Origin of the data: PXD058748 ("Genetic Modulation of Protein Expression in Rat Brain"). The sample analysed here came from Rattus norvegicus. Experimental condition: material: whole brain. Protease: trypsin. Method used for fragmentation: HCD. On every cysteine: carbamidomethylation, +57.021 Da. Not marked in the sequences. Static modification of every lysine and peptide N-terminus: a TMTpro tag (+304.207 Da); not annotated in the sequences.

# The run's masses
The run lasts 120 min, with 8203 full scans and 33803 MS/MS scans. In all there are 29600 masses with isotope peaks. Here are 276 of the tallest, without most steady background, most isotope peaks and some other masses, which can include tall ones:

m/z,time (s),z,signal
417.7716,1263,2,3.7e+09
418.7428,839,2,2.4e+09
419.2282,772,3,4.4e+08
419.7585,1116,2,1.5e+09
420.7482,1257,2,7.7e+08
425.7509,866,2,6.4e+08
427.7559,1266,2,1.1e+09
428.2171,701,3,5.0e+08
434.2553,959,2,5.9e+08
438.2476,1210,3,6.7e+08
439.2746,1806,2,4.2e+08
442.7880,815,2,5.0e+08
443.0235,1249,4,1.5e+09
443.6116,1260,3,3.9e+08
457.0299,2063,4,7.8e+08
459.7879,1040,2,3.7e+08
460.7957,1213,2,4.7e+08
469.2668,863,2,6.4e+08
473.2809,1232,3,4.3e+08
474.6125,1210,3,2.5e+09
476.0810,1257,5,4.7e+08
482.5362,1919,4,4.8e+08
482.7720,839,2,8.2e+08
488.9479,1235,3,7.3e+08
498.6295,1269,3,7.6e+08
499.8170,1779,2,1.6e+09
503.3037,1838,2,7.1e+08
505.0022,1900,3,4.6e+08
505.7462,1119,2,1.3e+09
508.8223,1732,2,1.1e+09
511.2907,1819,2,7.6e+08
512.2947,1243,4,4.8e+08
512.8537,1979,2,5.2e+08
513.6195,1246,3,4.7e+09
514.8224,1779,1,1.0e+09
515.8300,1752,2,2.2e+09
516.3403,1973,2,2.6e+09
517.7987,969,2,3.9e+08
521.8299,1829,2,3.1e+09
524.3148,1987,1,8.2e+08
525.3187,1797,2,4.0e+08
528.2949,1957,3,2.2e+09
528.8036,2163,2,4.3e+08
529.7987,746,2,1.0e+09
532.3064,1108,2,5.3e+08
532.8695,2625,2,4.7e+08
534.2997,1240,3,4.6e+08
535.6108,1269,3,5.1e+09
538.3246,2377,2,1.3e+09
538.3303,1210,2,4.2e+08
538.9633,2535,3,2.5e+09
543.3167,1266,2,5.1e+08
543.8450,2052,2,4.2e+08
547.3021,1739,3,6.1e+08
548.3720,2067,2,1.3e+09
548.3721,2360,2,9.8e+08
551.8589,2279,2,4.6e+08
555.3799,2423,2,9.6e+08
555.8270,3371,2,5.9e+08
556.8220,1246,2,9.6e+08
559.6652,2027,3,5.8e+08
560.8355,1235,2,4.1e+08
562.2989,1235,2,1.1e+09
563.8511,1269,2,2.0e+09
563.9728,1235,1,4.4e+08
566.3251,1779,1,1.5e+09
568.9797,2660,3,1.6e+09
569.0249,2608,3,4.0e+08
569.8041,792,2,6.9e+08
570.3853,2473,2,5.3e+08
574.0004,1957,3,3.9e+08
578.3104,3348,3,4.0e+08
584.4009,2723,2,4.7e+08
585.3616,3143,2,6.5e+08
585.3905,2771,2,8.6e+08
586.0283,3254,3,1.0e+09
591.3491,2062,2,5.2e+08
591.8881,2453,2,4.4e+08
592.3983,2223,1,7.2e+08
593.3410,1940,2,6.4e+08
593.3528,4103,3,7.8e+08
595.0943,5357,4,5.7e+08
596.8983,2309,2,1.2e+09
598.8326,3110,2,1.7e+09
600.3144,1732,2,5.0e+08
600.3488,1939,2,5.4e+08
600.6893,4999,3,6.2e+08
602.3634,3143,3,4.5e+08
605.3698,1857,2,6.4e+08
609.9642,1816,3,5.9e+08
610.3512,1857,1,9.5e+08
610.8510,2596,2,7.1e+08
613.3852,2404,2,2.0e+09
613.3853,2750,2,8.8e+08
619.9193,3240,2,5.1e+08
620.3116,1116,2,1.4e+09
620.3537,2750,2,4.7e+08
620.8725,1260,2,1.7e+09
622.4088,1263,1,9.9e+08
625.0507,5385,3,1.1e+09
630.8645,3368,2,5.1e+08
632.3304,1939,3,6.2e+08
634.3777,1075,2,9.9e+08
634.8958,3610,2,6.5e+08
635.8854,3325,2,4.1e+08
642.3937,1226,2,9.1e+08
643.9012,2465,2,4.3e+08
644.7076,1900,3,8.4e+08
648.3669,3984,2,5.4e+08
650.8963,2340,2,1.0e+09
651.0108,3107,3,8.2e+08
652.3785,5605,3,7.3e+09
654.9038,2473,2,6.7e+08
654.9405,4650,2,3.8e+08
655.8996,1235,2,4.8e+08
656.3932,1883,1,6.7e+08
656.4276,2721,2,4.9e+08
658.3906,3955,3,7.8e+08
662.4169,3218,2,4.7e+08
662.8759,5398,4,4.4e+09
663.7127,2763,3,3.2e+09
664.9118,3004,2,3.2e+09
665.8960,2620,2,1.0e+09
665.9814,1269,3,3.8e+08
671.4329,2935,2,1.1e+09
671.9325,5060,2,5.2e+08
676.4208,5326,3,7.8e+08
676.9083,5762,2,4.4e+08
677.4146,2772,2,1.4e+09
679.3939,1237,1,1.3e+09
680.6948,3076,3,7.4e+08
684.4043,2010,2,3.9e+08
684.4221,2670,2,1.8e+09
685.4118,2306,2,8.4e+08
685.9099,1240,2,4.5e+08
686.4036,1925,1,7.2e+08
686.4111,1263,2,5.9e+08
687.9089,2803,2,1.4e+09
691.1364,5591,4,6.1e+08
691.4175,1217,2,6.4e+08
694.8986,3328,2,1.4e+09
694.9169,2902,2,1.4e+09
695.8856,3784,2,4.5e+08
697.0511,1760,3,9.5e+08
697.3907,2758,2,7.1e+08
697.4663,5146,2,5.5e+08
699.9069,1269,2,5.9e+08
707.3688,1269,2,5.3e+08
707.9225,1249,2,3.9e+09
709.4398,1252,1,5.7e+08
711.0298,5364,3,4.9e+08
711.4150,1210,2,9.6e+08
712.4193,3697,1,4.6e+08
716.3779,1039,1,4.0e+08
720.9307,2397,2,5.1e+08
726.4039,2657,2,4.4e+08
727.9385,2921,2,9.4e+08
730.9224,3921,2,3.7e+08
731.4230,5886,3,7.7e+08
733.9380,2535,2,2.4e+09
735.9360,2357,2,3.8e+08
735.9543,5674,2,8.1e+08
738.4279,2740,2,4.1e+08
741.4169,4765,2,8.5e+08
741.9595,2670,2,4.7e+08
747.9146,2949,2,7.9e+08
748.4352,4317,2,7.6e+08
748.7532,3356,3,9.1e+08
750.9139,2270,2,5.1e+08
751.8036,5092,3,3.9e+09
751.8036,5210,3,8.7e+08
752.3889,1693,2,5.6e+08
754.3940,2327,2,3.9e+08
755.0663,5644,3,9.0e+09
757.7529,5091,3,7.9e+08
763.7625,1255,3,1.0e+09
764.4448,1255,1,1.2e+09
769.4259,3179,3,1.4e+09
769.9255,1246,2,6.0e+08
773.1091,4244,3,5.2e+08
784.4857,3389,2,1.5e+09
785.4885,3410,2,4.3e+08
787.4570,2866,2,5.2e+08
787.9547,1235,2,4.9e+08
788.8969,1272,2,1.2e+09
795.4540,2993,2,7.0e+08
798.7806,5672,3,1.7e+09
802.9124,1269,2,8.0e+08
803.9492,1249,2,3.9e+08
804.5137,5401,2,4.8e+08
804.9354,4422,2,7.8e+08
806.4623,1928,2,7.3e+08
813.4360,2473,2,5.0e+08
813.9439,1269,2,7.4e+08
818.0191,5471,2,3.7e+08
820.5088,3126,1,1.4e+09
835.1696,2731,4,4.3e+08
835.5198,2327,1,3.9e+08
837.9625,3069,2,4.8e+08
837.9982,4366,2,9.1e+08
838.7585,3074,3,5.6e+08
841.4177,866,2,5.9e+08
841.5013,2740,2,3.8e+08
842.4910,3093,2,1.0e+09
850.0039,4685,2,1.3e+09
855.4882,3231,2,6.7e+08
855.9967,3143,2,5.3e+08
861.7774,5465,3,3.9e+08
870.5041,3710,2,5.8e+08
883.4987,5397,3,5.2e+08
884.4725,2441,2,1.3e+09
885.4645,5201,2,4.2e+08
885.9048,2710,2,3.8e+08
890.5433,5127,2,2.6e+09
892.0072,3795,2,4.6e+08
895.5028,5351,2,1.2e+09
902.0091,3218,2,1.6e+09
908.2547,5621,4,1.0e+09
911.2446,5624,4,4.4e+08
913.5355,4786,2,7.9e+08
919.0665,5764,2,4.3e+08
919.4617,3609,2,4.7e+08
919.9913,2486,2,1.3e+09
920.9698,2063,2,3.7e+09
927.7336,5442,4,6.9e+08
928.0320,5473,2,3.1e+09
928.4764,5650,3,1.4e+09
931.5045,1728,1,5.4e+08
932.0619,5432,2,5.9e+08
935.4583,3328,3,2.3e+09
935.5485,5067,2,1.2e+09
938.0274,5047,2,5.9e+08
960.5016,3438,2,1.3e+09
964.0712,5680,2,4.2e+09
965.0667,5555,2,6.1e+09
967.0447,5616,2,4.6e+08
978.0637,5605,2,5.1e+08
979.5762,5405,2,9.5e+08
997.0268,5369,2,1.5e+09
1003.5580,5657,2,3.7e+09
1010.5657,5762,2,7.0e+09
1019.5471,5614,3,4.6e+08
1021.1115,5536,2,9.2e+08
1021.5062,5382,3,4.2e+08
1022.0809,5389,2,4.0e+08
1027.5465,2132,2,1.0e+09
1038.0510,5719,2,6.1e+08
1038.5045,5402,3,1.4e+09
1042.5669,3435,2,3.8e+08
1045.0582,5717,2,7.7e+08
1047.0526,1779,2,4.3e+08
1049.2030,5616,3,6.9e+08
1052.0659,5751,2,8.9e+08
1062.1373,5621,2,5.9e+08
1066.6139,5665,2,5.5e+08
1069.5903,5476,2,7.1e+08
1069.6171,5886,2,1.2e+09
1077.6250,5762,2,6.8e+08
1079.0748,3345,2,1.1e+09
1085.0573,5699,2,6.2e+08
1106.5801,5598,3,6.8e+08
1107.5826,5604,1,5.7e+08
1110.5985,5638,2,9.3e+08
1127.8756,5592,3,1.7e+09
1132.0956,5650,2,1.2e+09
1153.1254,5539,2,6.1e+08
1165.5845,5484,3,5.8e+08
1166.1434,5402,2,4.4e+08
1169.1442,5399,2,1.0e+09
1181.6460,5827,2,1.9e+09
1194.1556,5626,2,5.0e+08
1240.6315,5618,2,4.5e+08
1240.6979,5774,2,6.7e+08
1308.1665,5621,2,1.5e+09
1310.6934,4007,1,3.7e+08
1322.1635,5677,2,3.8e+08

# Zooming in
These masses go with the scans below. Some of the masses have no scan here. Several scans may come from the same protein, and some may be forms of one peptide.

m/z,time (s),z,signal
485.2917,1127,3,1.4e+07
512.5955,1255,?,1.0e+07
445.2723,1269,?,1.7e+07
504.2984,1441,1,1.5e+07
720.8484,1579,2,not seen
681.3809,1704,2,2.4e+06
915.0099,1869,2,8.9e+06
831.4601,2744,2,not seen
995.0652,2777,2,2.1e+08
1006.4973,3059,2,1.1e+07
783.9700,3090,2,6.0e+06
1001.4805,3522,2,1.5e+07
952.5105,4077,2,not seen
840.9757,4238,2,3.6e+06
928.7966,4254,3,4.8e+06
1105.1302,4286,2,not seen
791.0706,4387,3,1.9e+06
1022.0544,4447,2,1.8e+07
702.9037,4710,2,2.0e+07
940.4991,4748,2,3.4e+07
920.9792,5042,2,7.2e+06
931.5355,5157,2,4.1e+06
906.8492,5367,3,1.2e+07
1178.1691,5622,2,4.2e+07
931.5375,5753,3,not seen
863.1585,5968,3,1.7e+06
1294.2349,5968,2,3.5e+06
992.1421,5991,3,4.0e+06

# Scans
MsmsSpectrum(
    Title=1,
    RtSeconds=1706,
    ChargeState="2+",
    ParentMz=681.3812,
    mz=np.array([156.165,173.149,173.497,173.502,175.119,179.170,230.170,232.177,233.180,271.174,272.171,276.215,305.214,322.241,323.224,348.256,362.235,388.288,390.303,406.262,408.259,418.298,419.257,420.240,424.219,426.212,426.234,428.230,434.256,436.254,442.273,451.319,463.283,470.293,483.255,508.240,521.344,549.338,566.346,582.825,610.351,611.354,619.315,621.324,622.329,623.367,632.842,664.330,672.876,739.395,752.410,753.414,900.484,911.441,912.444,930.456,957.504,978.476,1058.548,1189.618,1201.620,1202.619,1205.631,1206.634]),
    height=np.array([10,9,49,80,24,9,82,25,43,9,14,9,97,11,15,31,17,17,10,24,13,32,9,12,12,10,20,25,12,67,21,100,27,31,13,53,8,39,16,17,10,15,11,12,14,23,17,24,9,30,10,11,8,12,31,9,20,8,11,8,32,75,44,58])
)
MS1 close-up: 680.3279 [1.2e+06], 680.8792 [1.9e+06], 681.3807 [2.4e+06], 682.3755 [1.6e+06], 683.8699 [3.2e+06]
Best candidate: TGFEGDK (near certain)
Source protein: Laminin subunit alpha-5 (Lama5, F1MAN8)
Identified fragments:
tag ion	305.214
b1	406.262
y1	451.319
b2	463.283
y2	566.346
b3	610.351
y3	623.367
b4	739.395
y4	752.410
b6	911.441

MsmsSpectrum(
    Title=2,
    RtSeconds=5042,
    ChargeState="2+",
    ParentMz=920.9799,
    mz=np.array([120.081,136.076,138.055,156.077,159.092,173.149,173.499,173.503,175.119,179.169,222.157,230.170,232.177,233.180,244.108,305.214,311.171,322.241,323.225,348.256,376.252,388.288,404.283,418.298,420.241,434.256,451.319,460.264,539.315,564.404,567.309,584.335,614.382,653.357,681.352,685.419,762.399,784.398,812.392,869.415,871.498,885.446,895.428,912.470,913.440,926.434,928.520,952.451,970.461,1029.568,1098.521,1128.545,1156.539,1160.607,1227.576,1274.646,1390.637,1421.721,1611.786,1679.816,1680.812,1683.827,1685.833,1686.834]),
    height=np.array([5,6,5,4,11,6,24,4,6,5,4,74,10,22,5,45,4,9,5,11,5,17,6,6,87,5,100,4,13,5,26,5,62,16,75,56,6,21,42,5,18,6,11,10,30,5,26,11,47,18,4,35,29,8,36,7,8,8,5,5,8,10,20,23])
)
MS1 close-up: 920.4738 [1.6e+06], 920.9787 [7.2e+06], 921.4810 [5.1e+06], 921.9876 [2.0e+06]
Best candidate: DFNMTGWAYK (near certain)
Source protein: Protein phosphatase 1H (Ppm1h, Q5M821)
Identified fragments:
immonium F	120.081
immonium Y	136.076
immonium W	159.092
internal GW	244.108
tag ion	305.214
b1	420.241
y1	451.319
a2	539.315
b2	567.309
y2	614.382
a3	653.357
b3	681.352
y3	685.419
a4	784.398
b4	812.392
y4	871.498
a5	885.446
b5-H2O	895.428
precursor-NH3++	912.470
b5	913.440
y5	928.520
b6-H2O	952.451
b6	970.461
y6	1029.568
a7	1128.545
b7	1156.539
y7	1160.607
b8	1227.576
y8	1274.646
b9	1390.637
y9	1421.721

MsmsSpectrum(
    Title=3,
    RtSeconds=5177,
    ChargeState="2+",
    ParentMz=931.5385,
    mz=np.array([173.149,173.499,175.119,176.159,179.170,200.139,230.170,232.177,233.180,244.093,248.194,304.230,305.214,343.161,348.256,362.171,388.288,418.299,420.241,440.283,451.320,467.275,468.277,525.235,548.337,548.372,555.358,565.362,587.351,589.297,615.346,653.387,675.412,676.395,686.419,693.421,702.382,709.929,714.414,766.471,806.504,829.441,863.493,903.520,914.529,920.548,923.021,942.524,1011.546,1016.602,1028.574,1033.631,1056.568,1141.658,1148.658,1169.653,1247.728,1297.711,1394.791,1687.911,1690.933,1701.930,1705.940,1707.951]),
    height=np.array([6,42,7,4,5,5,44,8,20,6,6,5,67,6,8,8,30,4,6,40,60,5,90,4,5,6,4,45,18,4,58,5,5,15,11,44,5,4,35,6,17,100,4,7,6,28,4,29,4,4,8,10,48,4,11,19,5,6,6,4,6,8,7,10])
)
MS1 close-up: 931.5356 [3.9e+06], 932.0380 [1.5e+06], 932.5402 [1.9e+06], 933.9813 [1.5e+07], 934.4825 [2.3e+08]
Best candidate: YFVDINIQNK (near certain)
Source protein: Syntaphilin (Snph, B5DF41)
Identified fragments:
tag ion	305.214
internal DIN	343.161
internal FVD	362.171
a1	440.283
y1	451.320
b1	468.277
y2-NH3	548.337
y2	565.362
a2	587.351
b2	615.346
y3-H2O	675.412
y3-NH3	676.395
a3	686.419
y3	693.421
b3	714.414
y4	806.504
b4	829.441
y5-NH3	903.520
a5	914.529
y5	920.548
precursor-NH3++	923.021
b5	942.524
y6-NH3	1016.602
a6	1028.574
y6	1033.631
b6	1056.568
a7	1141.658
y7	1148.658
b7	1169.653
y8	1247.728
b8	1297.711
y9	1394.791

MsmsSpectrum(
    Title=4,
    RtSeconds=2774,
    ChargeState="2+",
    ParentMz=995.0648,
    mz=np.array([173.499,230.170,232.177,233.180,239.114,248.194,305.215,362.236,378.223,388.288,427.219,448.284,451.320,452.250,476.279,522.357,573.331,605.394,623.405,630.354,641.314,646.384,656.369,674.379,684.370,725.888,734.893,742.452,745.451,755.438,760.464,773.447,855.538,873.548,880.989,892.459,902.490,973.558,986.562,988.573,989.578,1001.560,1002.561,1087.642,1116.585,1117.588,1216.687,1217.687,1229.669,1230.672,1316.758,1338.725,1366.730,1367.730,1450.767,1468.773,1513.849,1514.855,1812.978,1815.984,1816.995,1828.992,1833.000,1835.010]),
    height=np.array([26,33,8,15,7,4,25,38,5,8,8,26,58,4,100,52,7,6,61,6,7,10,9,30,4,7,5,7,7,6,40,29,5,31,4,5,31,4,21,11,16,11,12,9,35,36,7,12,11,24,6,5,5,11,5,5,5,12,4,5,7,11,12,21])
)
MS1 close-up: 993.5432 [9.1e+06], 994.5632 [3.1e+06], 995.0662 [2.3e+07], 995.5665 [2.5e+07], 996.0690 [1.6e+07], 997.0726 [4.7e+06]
Best candidate: GNPTVEVDLHTAK (near certain)
Source protein: Gamma-enolase (Eno2, P07323) (or a close relative)
Identified fragments:
internal HT	239.114
tag ion	305.215
b1	362.236
internal PTVE	427.219
a2	448.284
y1	451.320
b2	476.279
y2	522.357
b3	573.331
y3-H2O	605.394
y3	623.405
internal PTVEVD	641.314
a4	646.384
b4-H2O	656.369
b4	674.379
y4-H2O	742.452
a5	745.451
b5-H2O	755.438
y4	760.464
b5	773.447
y5-H2O	855.538
y5	873.548
b6	902.490
a7	973.558
precursor-NH3++	986.562
y6	988.573
b7	1001.560
b7 isotope	1002.561
y7	1087.642
b8	1116.585
b8 isotope	1117.588
y8	1216.687
b9	1229.669
a10	1338.725
b10	1366.730
y11	1513.849

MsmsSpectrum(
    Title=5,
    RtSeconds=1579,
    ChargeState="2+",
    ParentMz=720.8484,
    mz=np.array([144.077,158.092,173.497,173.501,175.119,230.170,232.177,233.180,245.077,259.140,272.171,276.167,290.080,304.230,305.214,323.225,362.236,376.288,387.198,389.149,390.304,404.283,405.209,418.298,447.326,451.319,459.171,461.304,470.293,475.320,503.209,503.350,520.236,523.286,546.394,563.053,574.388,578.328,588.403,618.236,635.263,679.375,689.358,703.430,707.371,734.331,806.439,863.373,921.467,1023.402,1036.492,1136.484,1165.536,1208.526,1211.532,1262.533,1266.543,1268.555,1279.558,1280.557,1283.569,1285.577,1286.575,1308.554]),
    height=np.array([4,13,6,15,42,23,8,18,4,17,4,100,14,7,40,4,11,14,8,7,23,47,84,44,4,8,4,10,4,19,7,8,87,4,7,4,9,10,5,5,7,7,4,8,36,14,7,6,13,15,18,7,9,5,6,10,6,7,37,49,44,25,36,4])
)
Best candidate: ICEVDDETR (near certain)
Source protein: Deoxynucleoside triphosphate triphosphohydrolase SAMHD1 (Samhd1, D3Z898)
Identified fragments:
y1-NH3	158.092
y1	175.119
internal DE	245.077
y2-NH3	259.140
y2	276.167
internal CE	290.080
tag ion	305.214
y3-H2O	387.198
internal CEV	389.149
a1	390.304
y3	405.209
b1	418.298
internal EVDD	459.171
y4-NH3	503.209
y4	520.236
b2	578.328
y5-NH3	618.236
y5	635.263
a3	679.375
b3-H2O	689.358
b3	707.371
y6	734.331
b4	806.439
y7	863.373
b5	921.467
y8	1023.402
b6	1036.492
b7	1165.536

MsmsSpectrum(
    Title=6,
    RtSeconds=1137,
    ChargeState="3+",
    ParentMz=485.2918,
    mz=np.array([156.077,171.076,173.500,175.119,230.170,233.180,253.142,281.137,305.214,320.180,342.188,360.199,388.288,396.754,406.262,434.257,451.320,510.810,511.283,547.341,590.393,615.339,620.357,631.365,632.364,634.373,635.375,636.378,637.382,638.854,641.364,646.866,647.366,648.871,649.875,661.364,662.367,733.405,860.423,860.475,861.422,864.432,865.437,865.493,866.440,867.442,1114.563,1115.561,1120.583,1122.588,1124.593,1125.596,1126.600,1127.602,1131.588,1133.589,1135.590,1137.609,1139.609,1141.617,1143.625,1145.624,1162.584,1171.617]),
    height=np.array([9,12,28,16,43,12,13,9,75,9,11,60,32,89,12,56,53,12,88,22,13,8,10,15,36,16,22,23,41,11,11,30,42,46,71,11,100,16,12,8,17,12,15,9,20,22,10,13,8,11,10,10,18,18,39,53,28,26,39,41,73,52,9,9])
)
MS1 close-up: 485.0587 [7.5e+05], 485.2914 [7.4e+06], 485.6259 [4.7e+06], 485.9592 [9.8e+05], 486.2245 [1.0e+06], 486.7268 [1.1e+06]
Best candidate: ELDANRK (very likely)
Source protein: Spectrin, beta, non-erythrocytic 4 (Sptbn4, A0A0G2K677)
Identified fragments:
tag ion	305.214
internal ANR	342.188
y4++	396.754
a1	406.262
b1	434.257
y1	451.320
y6++	510.810
b2	547.341
y2-NH3	590.393
a3	634.373
b3	662.367
b4	733.405

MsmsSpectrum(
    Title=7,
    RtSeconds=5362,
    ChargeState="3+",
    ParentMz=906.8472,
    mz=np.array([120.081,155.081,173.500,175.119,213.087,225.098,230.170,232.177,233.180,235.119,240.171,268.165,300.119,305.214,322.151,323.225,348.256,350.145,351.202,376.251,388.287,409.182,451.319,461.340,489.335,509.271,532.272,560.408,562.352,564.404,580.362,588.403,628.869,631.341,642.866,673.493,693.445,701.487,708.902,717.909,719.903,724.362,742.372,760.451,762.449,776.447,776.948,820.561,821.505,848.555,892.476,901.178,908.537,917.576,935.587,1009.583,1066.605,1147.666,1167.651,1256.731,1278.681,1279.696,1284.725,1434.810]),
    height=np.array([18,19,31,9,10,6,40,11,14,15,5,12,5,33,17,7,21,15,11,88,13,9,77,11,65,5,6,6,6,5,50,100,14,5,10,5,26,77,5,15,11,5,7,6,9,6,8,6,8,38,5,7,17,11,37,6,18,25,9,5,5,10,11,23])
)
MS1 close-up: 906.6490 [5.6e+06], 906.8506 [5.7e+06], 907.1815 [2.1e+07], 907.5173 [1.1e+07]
Best candidate: AIVLFSPDHPGLTGTSQIEK (near certain)
Source protein: Nuclear receptor subfamily 2 group C member 2 (Nr2c2, P55094)
Identified fragments:
immonium F	120.081
internal PG	155.081
internal PD	213.087
internal HP	235.119
internal PGL	268.165
internal SPD	300.119
tag ion	305.214
a1	348.256
internal PDH	350.145
b1	376.251
y1	451.319
a2	461.340
b2	489.335
a3	560.408
y2-H2O	562.352
y2	580.362
b3	588.403
b9++	642.866
a4	673.493
y3	693.445
b4	701.487
y11-H2O++	708.902
y11++	717.909
b11++	719.903
b12++	776.447
b12++ isotope	776.948
a5	820.561
y4	821.505
b5	848.555
y14++	892.476
precursor-NH3+++	901.178
y5	908.537
b6-H2O	917.576
b6	935.587
y6	1009.583
y7	1066.605
b8	1147.666
y8	1167.651
a9	1256.731
b9	1284.725
y11	1434.810

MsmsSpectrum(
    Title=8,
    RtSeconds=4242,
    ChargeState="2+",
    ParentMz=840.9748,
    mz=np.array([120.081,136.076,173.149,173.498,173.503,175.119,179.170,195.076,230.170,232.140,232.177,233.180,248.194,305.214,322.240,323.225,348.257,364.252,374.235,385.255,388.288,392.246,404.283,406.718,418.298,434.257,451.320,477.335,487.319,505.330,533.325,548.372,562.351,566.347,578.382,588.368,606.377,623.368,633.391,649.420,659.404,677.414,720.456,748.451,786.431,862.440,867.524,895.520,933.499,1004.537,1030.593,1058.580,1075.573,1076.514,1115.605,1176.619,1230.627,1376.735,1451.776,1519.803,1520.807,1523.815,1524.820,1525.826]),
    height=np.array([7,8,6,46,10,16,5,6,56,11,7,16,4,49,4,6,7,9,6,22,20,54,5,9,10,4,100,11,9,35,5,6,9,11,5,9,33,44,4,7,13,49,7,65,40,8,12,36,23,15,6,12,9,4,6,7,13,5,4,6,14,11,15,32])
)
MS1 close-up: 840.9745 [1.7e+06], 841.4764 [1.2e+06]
Best candidate: SLTAAFYGDK (near certain)
Source protein: Bridge-like lipid transfer protein family member 1 (Bltp1, F1LVK0)
Identified fragments:
immonium F	120.081
immonium Y	136.076
tag ion	305.214
a1	364.252
b1	392.246
y1	451.320
a2	477.335
b2-H2O	487.319
b2	505.330
y2	566.347
a3	578.382
b3-H2O	588.368
b3	606.377
y3	623.368
a4	649.420
b4-H2O	659.404
b4	677.414
a5	720.456
b5	748.451
y4	786.431
a6	867.524
b6	895.520
y5	933.499
y6	1004.537
a7	1030.593
b7	1058.580
y7	1075.573
b8	1115.605
y8	1176.619
b9	1230.627

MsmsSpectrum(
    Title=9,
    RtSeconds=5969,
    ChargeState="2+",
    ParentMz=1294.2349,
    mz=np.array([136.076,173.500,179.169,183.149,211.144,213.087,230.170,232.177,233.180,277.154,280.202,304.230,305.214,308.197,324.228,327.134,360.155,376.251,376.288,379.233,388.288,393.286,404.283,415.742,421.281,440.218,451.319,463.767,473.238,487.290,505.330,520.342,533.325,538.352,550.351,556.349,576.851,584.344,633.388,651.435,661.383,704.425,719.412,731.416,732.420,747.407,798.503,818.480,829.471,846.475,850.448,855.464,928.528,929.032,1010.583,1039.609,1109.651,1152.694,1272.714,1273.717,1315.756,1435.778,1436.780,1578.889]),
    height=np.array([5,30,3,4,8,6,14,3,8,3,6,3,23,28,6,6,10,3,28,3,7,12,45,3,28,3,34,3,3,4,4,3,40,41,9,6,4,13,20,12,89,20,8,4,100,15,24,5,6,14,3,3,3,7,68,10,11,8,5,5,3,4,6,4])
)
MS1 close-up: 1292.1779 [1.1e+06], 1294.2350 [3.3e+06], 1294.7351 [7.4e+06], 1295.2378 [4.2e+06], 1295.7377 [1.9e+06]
Best candidate: VEQAPPLIYYVPDFISK (near certain)
Source protein: Probable RNA/DNA demethylase ALKBH6 (Alkbh6, A6J9W2)
Identified fragments:
immonium Y	136.076
internal PL-CO	183.149
internal PL	211.144
internal PD	213.087
internal IY	277.154
tag ion	305.214
internal PPL	308.197
internal PLI	324.228
internal YY	327.134
internal PDF	360.155
a1	376.288
internal APPL	379.233
b1	404.283
internal PPLI	421.281
internal IYY	440.218
y1	451.319
internal PDFI	473.238
internal PLIY	487.290
a2	505.330
y2-H2O	520.342
b2	533.325
y2	538.352
internal PPLIY	584.344
a3	633.388
y3	651.435
b3	661.383
a4	704.425
b4	732.420
internal PPLIYY	747.407
y4	798.503
b5	829.471
y13++	928.528
y6	1010.583
b7	1039.609
y7	1109.651
b8	1152.694
y8	1272.714
y8 isotope	1273.717
b9	1315.756
y9	1435.778
y9 isotope	1436.780

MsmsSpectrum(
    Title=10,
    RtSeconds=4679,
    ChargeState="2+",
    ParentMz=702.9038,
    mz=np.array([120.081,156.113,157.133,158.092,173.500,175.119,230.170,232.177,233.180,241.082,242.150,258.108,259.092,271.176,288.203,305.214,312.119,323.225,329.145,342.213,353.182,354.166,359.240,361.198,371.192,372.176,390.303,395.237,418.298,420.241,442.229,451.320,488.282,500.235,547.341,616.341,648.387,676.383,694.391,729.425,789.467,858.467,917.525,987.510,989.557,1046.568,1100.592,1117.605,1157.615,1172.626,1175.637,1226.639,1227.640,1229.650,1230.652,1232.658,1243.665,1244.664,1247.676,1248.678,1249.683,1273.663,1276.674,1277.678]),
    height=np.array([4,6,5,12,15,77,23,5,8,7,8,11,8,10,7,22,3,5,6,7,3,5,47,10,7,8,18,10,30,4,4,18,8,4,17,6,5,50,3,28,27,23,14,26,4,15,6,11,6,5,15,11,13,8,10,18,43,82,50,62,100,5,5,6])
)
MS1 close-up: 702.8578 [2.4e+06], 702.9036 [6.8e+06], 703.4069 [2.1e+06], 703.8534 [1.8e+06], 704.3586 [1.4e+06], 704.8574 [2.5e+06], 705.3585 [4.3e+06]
Best candidate: IEELQEALR (near certain)
Source protein: Protein Hook homolog 3 (Hook3, A0A8I5ZWS4)
Identified fragments:
y1-NH3	158.092
y1	175.119
internal EE-H2O	241.082
internal LQ	242.150
internal QE	258.108
internal EE	259.092
y2-NH3	271.176
y2	288.203
tag ion	305.214
internal QEA	329.145
y3-NH3	342.213
internal ELQ-H2O	353.182
internal EEL-H2O	354.166
y3	359.240
internal ELQ	371.192
internal EEL	372.176
a1	390.303
b1	418.298
internal LQEA	442.229
y4	488.282
internal EELQ	500.235
b2	547.341
y5	616.341
a3	648.387
b3	676.383
precursor-NH3++	694.391
y6	729.425
b4	789.467
y7	858.467
b5	917.525
y8	987.510
b6	1046.568
b7	1117.605

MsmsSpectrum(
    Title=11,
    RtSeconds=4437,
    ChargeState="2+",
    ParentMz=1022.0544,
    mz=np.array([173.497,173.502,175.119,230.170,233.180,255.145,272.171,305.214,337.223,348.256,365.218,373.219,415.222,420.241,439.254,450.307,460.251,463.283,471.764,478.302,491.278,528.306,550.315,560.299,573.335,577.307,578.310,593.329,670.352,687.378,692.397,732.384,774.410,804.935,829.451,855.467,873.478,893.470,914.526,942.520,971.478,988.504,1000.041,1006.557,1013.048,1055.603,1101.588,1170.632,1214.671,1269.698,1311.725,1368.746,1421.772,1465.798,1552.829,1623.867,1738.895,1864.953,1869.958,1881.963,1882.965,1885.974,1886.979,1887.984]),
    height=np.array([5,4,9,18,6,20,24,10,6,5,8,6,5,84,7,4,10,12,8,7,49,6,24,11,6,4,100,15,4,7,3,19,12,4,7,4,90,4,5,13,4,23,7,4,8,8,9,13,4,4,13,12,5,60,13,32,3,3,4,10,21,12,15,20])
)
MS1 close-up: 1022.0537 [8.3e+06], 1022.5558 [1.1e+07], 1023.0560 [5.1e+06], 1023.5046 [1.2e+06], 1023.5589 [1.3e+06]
Best candidate: DASPGPLIDVSNISTPR (near certain)
Source protein: Exocyst complex component 4 (Exoc4, Q62824)
Identified fragments:
y1	175.119
y2-NH3	255.145
y2	272.171
tag ion	305.214
internal PGPL	365.218
y3	373.219
b1	420.241
internal PLID	439.254
y4	460.251
a2	463.283
internal PGPLI	478.302
b2	491.278
a3	550.315
b3-H2O	560.299
y5	573.335
b3	578.310
internal PGPLID	593.329
y6-NH3	670.352
y6	687.378
b5	732.384
y7	774.410
y8-H2O	855.467
y8	873.478
a7	914.526
b7	942.520
y9-NH3	971.478
y9	988.504
precursor-H2O++	1013.048
b8	1055.603
y10	1101.588
b9	1170.632
y11	1214.671
b10	1269.698
y12	1311.725
y13	1368.746
y14	1465.798
y15	1552.829
y16	1623.867

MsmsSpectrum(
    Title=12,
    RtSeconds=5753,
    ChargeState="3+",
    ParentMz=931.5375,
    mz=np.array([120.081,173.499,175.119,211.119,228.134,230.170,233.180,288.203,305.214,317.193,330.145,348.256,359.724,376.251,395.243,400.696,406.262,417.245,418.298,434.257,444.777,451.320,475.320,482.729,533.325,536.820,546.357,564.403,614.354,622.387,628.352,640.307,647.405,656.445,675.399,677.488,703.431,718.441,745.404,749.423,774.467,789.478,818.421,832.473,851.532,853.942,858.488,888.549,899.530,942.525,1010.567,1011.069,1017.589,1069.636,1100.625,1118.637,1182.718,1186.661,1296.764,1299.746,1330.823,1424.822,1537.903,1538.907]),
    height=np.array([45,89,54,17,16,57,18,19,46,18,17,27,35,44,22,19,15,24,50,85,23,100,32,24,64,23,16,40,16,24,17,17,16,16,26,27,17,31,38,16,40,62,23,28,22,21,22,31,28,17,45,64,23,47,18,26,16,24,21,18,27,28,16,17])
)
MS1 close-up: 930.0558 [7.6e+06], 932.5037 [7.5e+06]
Best candidate: LTQAAVETHLQNLGLGGELILAAR (near certain)
Source protein: Atypical kinase COQ8A, mitochondrial (Coq8a, Q5BJQ0)
Identified fragments:
y1	175.119
internal GLG	228.134
tag ion	305.214
y3	317.193
b1	418.298
b9++	628.352
b3	647.405
y6	656.445
b4	718.441
b5	789.478
b6	888.549
y9	899.530
b7	1017.589
y11	1069.636
b8-H2O	1100.625
b8	1118.637
y12	1182.718
y13	1296.764
y14	1424.822
y15	1537.903
y15 isotope	1538.907

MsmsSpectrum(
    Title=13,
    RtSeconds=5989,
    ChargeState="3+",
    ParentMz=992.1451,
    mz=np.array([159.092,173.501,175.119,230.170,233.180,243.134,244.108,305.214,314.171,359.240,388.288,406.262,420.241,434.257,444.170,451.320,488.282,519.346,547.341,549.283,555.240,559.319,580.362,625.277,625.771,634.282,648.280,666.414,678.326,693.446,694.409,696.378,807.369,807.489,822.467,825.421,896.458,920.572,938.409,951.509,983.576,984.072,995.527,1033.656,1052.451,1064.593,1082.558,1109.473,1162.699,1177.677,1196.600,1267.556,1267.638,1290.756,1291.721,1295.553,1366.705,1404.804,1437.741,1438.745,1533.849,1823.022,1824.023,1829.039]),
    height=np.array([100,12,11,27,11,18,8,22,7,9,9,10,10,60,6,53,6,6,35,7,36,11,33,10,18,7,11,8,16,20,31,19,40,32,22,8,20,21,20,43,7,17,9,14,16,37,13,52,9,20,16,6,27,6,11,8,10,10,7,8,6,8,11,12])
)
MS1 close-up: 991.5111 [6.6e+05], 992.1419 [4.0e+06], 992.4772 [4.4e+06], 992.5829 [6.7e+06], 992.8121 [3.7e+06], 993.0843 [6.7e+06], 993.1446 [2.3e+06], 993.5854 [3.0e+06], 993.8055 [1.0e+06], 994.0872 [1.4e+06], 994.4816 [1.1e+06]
Best candidate: DEEEMNGWLEAVANSVAEHAEIAR (near certain)
Source protein: Spectrin, beta, non-erythrocytic 4 (Sptbn4, A0A0G2K677)
Identified fragments:
immonium W	159.092
y1	175.119
tag ion	305.214
internal LEA	314.171
y3	359.240
b1	420.241
y4	488.282
b2	549.283
y5	559.319
b3	678.326
y6	696.378
b4	807.369
y7	825.421
y8	896.458
b5	938.409
y9	995.527
b6	1052.451
y10	1082.558
b7	1109.473
y11	1196.600
a8	1267.556
y12	1267.638
b8	1295.553
y13	1366.705
y14	1437.741
y14 isotope	1438.745
Likely interfering peptide: ELFQELLNLEK [z=2] - y1 451.320, b2 547.341, y2 580.362, y3 693.446, b3 694.409, y4 807.489, b4 822.467, y5 920.572, b5 951.509, y6 1033.656, b6 1064.593, y7 1162.699, b7 1177.677, y8 1290.756, b8 1291.721, b9 1404.804, b10 1533.849

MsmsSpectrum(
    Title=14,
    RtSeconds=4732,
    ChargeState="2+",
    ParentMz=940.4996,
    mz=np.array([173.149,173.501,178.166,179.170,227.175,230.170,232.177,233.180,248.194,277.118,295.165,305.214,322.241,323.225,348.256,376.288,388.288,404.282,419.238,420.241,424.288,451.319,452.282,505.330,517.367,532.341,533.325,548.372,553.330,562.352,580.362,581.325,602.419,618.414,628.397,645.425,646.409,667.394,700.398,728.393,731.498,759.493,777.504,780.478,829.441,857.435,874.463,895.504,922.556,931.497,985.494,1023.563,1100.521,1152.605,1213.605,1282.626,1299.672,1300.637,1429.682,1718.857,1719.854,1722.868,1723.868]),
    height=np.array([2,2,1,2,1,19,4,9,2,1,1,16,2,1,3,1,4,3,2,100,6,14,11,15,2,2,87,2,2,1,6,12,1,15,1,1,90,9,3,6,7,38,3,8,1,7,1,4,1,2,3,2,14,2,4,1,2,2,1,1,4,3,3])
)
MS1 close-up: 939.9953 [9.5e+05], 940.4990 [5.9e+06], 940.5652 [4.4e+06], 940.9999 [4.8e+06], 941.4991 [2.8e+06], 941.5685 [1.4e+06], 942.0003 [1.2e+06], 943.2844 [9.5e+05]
Best candidate: FEFEQDLSEK (near certain)
Source protein: MICOS complex subunit Mic60 (Immt, Q3KR86)
Identified fragments:
tag ion	305.214
a1	424.288
y1	451.319
b1	452.282
a2	553.330
y2-H2O	562.352
y2	580.362
b2	581.325
y3	667.394
a3	700.398
b3	728.393
y4	780.478
a4	829.441
b4	857.435
y5	895.504
precursor-H2O++	931.497
b5	985.494
y6	1023.563
b6	1100.521
y7	1152.605
b7	1213.605
b8-H2O	1282.626
y8	1299.672
b8	1300.637
b9	1429.682

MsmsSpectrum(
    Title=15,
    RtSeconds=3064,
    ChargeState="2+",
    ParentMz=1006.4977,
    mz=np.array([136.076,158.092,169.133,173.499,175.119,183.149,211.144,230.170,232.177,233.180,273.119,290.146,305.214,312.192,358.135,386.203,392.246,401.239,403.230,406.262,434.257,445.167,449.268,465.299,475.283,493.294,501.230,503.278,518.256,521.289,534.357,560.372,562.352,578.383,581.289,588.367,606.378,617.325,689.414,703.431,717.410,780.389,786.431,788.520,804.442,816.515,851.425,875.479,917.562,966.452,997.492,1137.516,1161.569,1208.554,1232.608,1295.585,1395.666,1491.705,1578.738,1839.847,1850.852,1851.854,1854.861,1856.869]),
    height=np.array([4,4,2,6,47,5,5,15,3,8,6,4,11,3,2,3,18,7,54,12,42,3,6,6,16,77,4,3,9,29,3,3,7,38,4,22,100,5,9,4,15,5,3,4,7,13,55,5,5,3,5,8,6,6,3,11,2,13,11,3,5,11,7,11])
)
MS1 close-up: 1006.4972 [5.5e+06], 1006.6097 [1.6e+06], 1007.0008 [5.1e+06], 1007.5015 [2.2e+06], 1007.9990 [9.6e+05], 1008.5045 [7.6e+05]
Best candidate: ESPVSAGNDAYVDLDR (near certain)
Source protein: Protein Hook homolog 3 (Hook3, A0A8I5ZWS4)
Identified fragments:
immonium Y	136.076
y1-NH3	158.092
y1	175.119
y2-NH3	273.119
y2	290.146
tag ion	305.214
internal AGND	358.135
y3-NH3	386.203
y3	403.230
a1	406.262
b1	434.257
a2	493.294
y4-NH3	501.230
b2-H2O	503.278
y4	518.256
b2	521.289
y5	617.325
a4	689.414
b4	717.410
y6	780.389
b5-H2O	786.431
b5	804.442
y7	851.425
b6	875.479
y8	966.452
precursor-H2O++	997.492
y10	1137.516
b9	1161.569
y11	1208.554
b10	1232.608
y12	1295.585
b11	1395.666
y14	1491.705
y15	1578.738

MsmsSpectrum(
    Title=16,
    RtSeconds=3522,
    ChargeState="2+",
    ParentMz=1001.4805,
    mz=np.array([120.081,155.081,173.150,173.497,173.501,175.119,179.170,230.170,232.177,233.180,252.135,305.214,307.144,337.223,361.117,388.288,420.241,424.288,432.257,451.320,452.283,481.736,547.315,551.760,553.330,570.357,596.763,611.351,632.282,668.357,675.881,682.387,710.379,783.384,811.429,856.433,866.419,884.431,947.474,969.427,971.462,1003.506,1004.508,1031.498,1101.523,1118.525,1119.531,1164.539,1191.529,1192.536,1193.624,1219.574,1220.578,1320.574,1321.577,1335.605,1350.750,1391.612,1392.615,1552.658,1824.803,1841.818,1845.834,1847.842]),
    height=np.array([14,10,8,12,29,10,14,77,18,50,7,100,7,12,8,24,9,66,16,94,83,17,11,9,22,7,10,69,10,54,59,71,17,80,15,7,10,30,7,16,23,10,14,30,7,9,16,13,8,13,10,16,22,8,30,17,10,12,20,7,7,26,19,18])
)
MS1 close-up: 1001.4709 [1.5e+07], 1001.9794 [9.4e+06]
Best candidate: FTDDTFCEACK (near certain)
Source protein: Ras-related protein Rab-12 (Rab12, P35284)
Identified fragments:
immonium F	120.081
tag ion	305.214
internal CEA	361.117
a1	424.288
y1	451.320
b1	452.283
b2	553.330
y2	611.351
b3	668.357
y3	682.387
b4	783.384
y4	811.429
a5	856.433
b5-H2O	866.419
b5	884.431
y5	971.462
a6	1003.506
b6	1031.498
y6	1118.525
b7	1191.529
y7	1219.574
y7 isotope	1220.578
b8	1320.574
b9	1391.612
b9 isotope	1392.615

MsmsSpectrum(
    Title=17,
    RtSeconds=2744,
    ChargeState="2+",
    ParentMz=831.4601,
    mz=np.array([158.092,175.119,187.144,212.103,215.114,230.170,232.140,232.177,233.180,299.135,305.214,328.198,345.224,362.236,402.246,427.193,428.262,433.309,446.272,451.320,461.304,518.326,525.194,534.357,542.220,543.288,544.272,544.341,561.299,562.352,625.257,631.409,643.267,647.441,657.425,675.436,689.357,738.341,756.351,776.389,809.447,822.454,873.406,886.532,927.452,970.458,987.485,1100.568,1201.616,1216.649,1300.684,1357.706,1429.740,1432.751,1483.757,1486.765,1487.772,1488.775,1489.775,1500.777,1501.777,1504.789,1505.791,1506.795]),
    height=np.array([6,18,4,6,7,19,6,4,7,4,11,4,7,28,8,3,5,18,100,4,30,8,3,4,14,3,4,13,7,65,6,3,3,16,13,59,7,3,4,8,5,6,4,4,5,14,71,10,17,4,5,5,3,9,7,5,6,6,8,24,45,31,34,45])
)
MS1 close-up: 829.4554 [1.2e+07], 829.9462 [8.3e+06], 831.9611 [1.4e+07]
Best candidate: GVTIPNSGADTLGR (near certain)
Source protein: HECT and RLD domain containing E3 ubiquitin protein ligase family member 1 (Herc1, A0A0G2JTT6)
Identified fragments:
y1-NH3	158.092
y1	175.119
internal PN	212.103
y2-NH3	215.114
y2	232.140
internal PNS	299.135
tag ion	305.214
y3-NH3	328.198
y3	345.224
b1	362.236
internal PNSGA	427.193
y4-H2O	428.262
a2	433.309
y4	446.272
b2	461.304
a3	534.357
internal PNSGAD	542.220
y5-H2O	543.288
y5-NH3	544.272
b3-H2O	544.341
y5	561.299
b3	562.352
a4	647.441
b4-H2O	657.425
b4	675.436
y7	689.357
y8	776.389
precursor-H2O++	822.454
y9-NH3	873.406
b6	886.532
y10-NH3	970.458
y10	987.485
y11	1100.568
y12	1201.616
b10	1216.649
y13	1300.684

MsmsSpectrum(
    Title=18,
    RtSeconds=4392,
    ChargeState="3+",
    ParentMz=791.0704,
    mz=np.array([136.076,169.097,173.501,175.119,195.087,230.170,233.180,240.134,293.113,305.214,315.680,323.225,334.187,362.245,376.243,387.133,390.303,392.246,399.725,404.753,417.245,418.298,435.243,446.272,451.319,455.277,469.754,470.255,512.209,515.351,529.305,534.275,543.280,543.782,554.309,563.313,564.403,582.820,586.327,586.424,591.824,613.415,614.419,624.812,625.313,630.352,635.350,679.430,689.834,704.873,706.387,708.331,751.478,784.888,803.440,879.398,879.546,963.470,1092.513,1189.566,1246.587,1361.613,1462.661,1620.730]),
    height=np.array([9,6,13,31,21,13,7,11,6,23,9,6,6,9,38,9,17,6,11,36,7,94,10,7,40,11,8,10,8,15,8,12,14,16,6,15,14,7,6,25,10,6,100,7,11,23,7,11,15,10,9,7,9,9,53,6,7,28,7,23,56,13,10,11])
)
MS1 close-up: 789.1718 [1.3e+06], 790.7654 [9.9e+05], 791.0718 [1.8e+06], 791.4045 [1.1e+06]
Best candidate: LPVHGTTDGPECPAAFLER (near certain)
Source protein: Bridge-like lipid transfer protein family member 1 (Bltp1, F1LVK0)
Identified fragments:
internal PA	169.097
y1	175.119
internal HG	195.087
internal PAA	240.134
tag ion	305.214
internal PVH	334.187
b4++	376.243
internal PEC	387.133
a1	390.303
b5++	404.753
y3	417.245
b1	418.298
b6-H2O++	446.272
b6++	455.277
b2	515.351
b8-H2O++	554.309
b8++	563.313
b9-H2O++	582.820
a3	586.424
b9++	591.824
b3	614.419
y5	635.350
b11++	704.873
y6	706.387
b4	751.478
b12++	784.888
y7	803.440
y16++	879.398
y8	963.470
y9	1092.513
y10	1189.566
y11	1246.587
y12	1361.613
y13	1462.661
y15	1620.730

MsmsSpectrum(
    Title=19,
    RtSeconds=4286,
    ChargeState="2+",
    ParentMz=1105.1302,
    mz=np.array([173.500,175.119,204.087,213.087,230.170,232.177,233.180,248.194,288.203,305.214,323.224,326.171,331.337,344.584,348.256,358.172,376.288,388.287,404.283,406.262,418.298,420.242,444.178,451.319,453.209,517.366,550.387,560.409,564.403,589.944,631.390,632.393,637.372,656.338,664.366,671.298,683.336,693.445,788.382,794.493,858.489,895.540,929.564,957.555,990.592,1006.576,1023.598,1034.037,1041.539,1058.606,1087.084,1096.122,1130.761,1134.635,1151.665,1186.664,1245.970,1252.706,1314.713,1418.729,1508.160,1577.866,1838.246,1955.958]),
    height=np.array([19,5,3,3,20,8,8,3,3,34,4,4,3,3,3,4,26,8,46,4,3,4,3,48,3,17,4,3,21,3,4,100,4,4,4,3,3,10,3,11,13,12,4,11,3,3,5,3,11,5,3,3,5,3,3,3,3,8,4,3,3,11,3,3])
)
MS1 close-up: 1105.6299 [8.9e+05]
Best candidate: VLDPEVTQQTTELK (near certain)
Source protein: Intraflagellar transport 20 (Ift20, D3ZSV1)
Identified fragments:
internal DP	213.087
tag ion	305.214
internal LDP	326.171
internal TQQ	358.172
a1	376.288
b1	404.283
y1	451.319
b2	517.366
y2	564.403
b3	632.393
internal PEVTQQ	683.336
y3	693.445
y4	794.493
b5	858.489
y5	895.540
a6	929.564
b6	957.555
y6-NH3	1006.576
y6	1023.598
b7	1058.606
precursor-H2O++	1096.122
y7-NH3	1134.635
y7	1151.665
b8	1186.664
y8	1252.706
b9	1314.713
y11	1577.866

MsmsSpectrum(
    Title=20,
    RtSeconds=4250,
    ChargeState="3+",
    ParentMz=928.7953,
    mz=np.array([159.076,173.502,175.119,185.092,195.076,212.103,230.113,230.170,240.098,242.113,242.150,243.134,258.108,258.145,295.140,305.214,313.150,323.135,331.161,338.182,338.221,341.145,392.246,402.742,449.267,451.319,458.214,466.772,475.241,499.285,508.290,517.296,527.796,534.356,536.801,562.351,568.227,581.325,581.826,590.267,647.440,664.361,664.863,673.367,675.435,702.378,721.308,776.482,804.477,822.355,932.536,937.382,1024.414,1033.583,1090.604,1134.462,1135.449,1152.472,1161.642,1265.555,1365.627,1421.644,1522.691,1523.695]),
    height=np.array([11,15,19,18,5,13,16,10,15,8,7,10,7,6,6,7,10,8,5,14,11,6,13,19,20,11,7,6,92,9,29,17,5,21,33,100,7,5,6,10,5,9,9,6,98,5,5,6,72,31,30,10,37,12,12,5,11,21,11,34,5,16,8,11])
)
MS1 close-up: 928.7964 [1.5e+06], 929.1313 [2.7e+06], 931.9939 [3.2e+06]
Best candidate: SGILEQTGATTGVLQSDTMDHYR (near certain)
Source protein: Fibroblast growth factor (Acidic) intracellular binding protein, isoform CRA_d (Fibp, A6HZ60)
Identified fragments:
internal TG	159.076
y1	175.119
internal QT-H2O	212.103
internal QT	230.113
internal EQ-H2O	240.098
internal LQ	242.150
internal LE	243.134
internal EQ	258.108
internal TGV	258.145
tag ion	305.214
internal TGAT	331.161
y2	338.182
b1	392.246
b2	449.267
y3-NH3	458.214
y3	475.241
a3	534.356
b3	562.351
y9-NH3++	568.227
y4	590.267
a4	647.440
b4	675.435
y5	721.308
a5	776.482
b5	804.477
y6	822.355
b6	932.536
y7	937.382
y8	1024.414
b7	1033.583
b8	1090.604
y9-H2O	1134.462
y9-NH3	1135.449
y9	1152.472
b9	1161.642
y10	1265.555
y12	1421.644
y13	1522.691
y13 isotope	1523.695

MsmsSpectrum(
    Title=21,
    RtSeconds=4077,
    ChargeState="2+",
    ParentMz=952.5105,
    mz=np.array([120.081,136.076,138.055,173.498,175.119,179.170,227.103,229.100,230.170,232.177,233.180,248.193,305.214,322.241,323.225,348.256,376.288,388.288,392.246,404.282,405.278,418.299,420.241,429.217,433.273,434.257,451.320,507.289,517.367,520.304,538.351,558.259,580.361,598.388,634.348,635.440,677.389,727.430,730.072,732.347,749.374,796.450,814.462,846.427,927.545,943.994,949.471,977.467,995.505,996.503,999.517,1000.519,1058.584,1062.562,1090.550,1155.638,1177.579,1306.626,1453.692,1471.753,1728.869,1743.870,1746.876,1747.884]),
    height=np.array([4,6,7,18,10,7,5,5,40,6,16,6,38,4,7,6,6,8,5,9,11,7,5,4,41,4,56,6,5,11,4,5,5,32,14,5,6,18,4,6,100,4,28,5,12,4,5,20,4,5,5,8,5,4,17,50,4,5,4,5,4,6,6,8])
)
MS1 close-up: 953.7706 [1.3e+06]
Best candidate: QSNDPMLSEFK (near certain)
Source protein: Rho guanine nucleotide exchange factor 1 (Arhgef1, Q9Z1I6)
Identified fragments:
immonium F	120.081
internal PM	229.100
tag ion	305.214
a1	405.278
internal PMLS	429.217
b1	433.273
y1	451.320
b2	520.304
internal PMLSE	558.259
y2	598.388
b3	634.348
y3	727.430
b4-NH3	732.347
b4	749.374
y4-H2O	796.450
y4	814.462
b5	846.427
y5	927.545
precursor-NH3++	943.994
a6	949.471
b6	977.467
y6	1058.584
a7	1062.562
b7	1090.550
y7	1155.638
b8	1177.579
b9	1306.626
b10	1453.692
y10	1471.753

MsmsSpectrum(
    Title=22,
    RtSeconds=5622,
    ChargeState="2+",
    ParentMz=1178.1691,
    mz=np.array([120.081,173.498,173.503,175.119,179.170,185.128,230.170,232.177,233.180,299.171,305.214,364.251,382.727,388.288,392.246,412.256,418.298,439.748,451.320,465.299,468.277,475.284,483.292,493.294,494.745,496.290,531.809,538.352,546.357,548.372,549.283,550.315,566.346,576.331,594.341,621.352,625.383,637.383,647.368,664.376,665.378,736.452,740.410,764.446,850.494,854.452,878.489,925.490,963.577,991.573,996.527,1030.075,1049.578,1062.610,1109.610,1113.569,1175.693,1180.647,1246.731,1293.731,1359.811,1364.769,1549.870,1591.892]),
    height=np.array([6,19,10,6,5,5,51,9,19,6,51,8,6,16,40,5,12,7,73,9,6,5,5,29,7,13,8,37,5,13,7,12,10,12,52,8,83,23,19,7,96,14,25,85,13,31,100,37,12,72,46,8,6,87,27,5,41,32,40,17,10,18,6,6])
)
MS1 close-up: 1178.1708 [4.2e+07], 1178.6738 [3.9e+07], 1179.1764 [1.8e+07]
Best candidate: STTAVNLALALAANDSSK (near certain)
Source protein: NUBP iron-sulfur cluster assembly factor like (Nubpl, A0A8I6ARC8)
Identified fragments:
internal LA	185.128
internal NLA	299.171
tag ion	305.214
a1	364.251
b1	392.246
internal NLAL	412.256
y1	451.320
a2	465.299
b2-H2O	475.284
b2	493.294
y2	538.352
a3	566.346
b3-H2O	576.331
b3	594.341
y3	625.383
a4	637.383
y10++	647.368
b4	665.378
a5	736.452
y4	740.410
b5	764.446
a6	850.494
y5	854.452
b6	878.489
y6	925.490
a7	963.577
b7	991.573
y7	996.527
b8	1062.610
y8	1109.610
b9	1175.693
y9	1180.647
b10	1246.731
y10	1293.731
b11	1359.811
y11	1364.769
y13	1591.892

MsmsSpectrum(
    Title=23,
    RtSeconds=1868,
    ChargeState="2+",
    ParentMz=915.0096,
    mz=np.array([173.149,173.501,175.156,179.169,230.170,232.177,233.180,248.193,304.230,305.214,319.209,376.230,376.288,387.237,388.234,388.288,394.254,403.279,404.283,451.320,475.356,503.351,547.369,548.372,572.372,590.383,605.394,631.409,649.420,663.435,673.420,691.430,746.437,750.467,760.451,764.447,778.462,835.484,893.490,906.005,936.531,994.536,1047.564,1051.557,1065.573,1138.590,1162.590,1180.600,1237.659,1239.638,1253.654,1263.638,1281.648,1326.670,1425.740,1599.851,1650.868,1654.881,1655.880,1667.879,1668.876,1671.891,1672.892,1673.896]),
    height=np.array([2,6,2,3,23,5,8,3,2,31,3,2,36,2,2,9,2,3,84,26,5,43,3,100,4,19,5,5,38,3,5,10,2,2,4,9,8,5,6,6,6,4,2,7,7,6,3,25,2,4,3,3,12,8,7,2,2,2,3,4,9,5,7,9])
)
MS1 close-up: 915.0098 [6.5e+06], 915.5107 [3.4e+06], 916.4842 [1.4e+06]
Best candidate: VVSTSGTEDTPK (near certain)
Source protein: Patatin-like phospholipase domain containing 6 (Pnpla6, M0R715)
Identified fragments:
tag ion	305.214
a1	376.288
b1	404.283
y1	451.320
a2	475.356
b2	503.351
y2	548.372
b3-H2O	572.372
b3	590.383
y3-H2O	631.409
y3	649.420
a4	663.435
b4-H2O	673.420
b4	691.430
y4-H2O	746.437
a5	750.467
b5-H2O	760.451
y4	764.447
b5	778.462
b6	835.484
y5	893.490
precursor-H2O++	906.005
b7	936.531
y6	994.536
b8-H2O	1047.564
y7	1051.557
b8	1065.573
y8	1138.590
b9-H2O	1162.590
b9	1180.600
y9	1239.638
a10	1253.654
b10-H2O	1263.638
b10	1281.648
y10	1326.670
y11	1425.740

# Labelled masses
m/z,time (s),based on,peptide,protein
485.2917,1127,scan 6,ELDANRK,Sptbn4
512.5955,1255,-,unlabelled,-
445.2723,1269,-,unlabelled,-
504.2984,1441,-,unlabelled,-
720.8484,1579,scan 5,ICEVDDETR,Samhd1
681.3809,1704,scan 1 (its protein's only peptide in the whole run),TGFEGDK,Lama5 (rests on one peptide)
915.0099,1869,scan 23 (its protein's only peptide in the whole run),VVSTSGTEDTPK,Pnpla6 (rests on one peptide)
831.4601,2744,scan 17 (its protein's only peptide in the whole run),GVTIPNSGADTLGR,Herc1 (rests on one peptide)
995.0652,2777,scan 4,GNPTVEVDLHTAK,Eno2 (or a close relative)
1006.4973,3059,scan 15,ESPVSAGNDAYVDLDR,Hook3
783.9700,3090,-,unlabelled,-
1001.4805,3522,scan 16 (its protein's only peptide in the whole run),FTDDTFCEACK,Rab12 (rests on one peptide)
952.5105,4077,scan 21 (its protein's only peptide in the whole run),QSNDPMLSEFK,Arhgef1 (rests on one peptide)
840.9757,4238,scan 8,SLTAAFYGDK,Bltp1
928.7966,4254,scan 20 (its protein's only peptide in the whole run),SGILEQTGATTGVLQSDTMDHYR,Fibp (rests on one peptide)
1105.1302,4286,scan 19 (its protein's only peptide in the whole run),VLDPEVTQQTTELK,Ift20 (rests on one peptide)
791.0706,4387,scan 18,LPVHGTTDGPECPAAFLER,Bltp1
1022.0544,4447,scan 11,DASPGPLIDVSNISTPR,Exoc4
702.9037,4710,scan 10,IEELQEALR,Hook3
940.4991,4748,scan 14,FEFEQDLSEK,Immt
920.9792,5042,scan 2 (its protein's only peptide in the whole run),DFNMTGWAYK,Ppm1h (rests on one peptide)
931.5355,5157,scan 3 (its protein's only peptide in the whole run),YFVDINIQNK,Snph (rests on one peptide)
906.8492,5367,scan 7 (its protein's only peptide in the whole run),AIVLFSPDHPGLTGTSQIEK,Nr2c2 (rests on one peptide)
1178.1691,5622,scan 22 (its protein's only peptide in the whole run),STTAVNLALALAANDSSK,Nubpl (rests on one peptide)
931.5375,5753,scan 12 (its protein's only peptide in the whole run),LTQAAVETHLQNLGLGGELILAAR,Coq8a (rests on one peptide)
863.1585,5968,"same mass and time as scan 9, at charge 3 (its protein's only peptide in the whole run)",VEQAPPLIYYVPDFISK,Alkbh6 (rests on one peptide)
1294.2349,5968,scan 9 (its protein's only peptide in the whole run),VEQAPPLIYYVPDFISK,Alkbh6 (rests on one peptide)
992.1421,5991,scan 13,DEEEMNGWLEAVANSVAEHAEIAR,Sptbn4

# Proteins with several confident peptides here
- Scans 6 and 13: 2 peptides of Spectrin, beta, non-erythrocytic 4 (Sptbn4, A0A0G2K677). These scans cover residues 2475-2481 and 2556-2579 of its 2609 residues.
- Scans 8 and 18: 2 peptides of Bridge-like lipid transfer protein family member 1 (Bltp1, F1LVK0). These scans cover residues 823-841 and 1323-1332 of its 5042 residues.
- Scans 10 and 15: 2 peptides of Protein Hook homolog 3 (Hook3, A0A8I5ZWS4). These scans cover residues 161-176 and 583-591 of its 725 residues.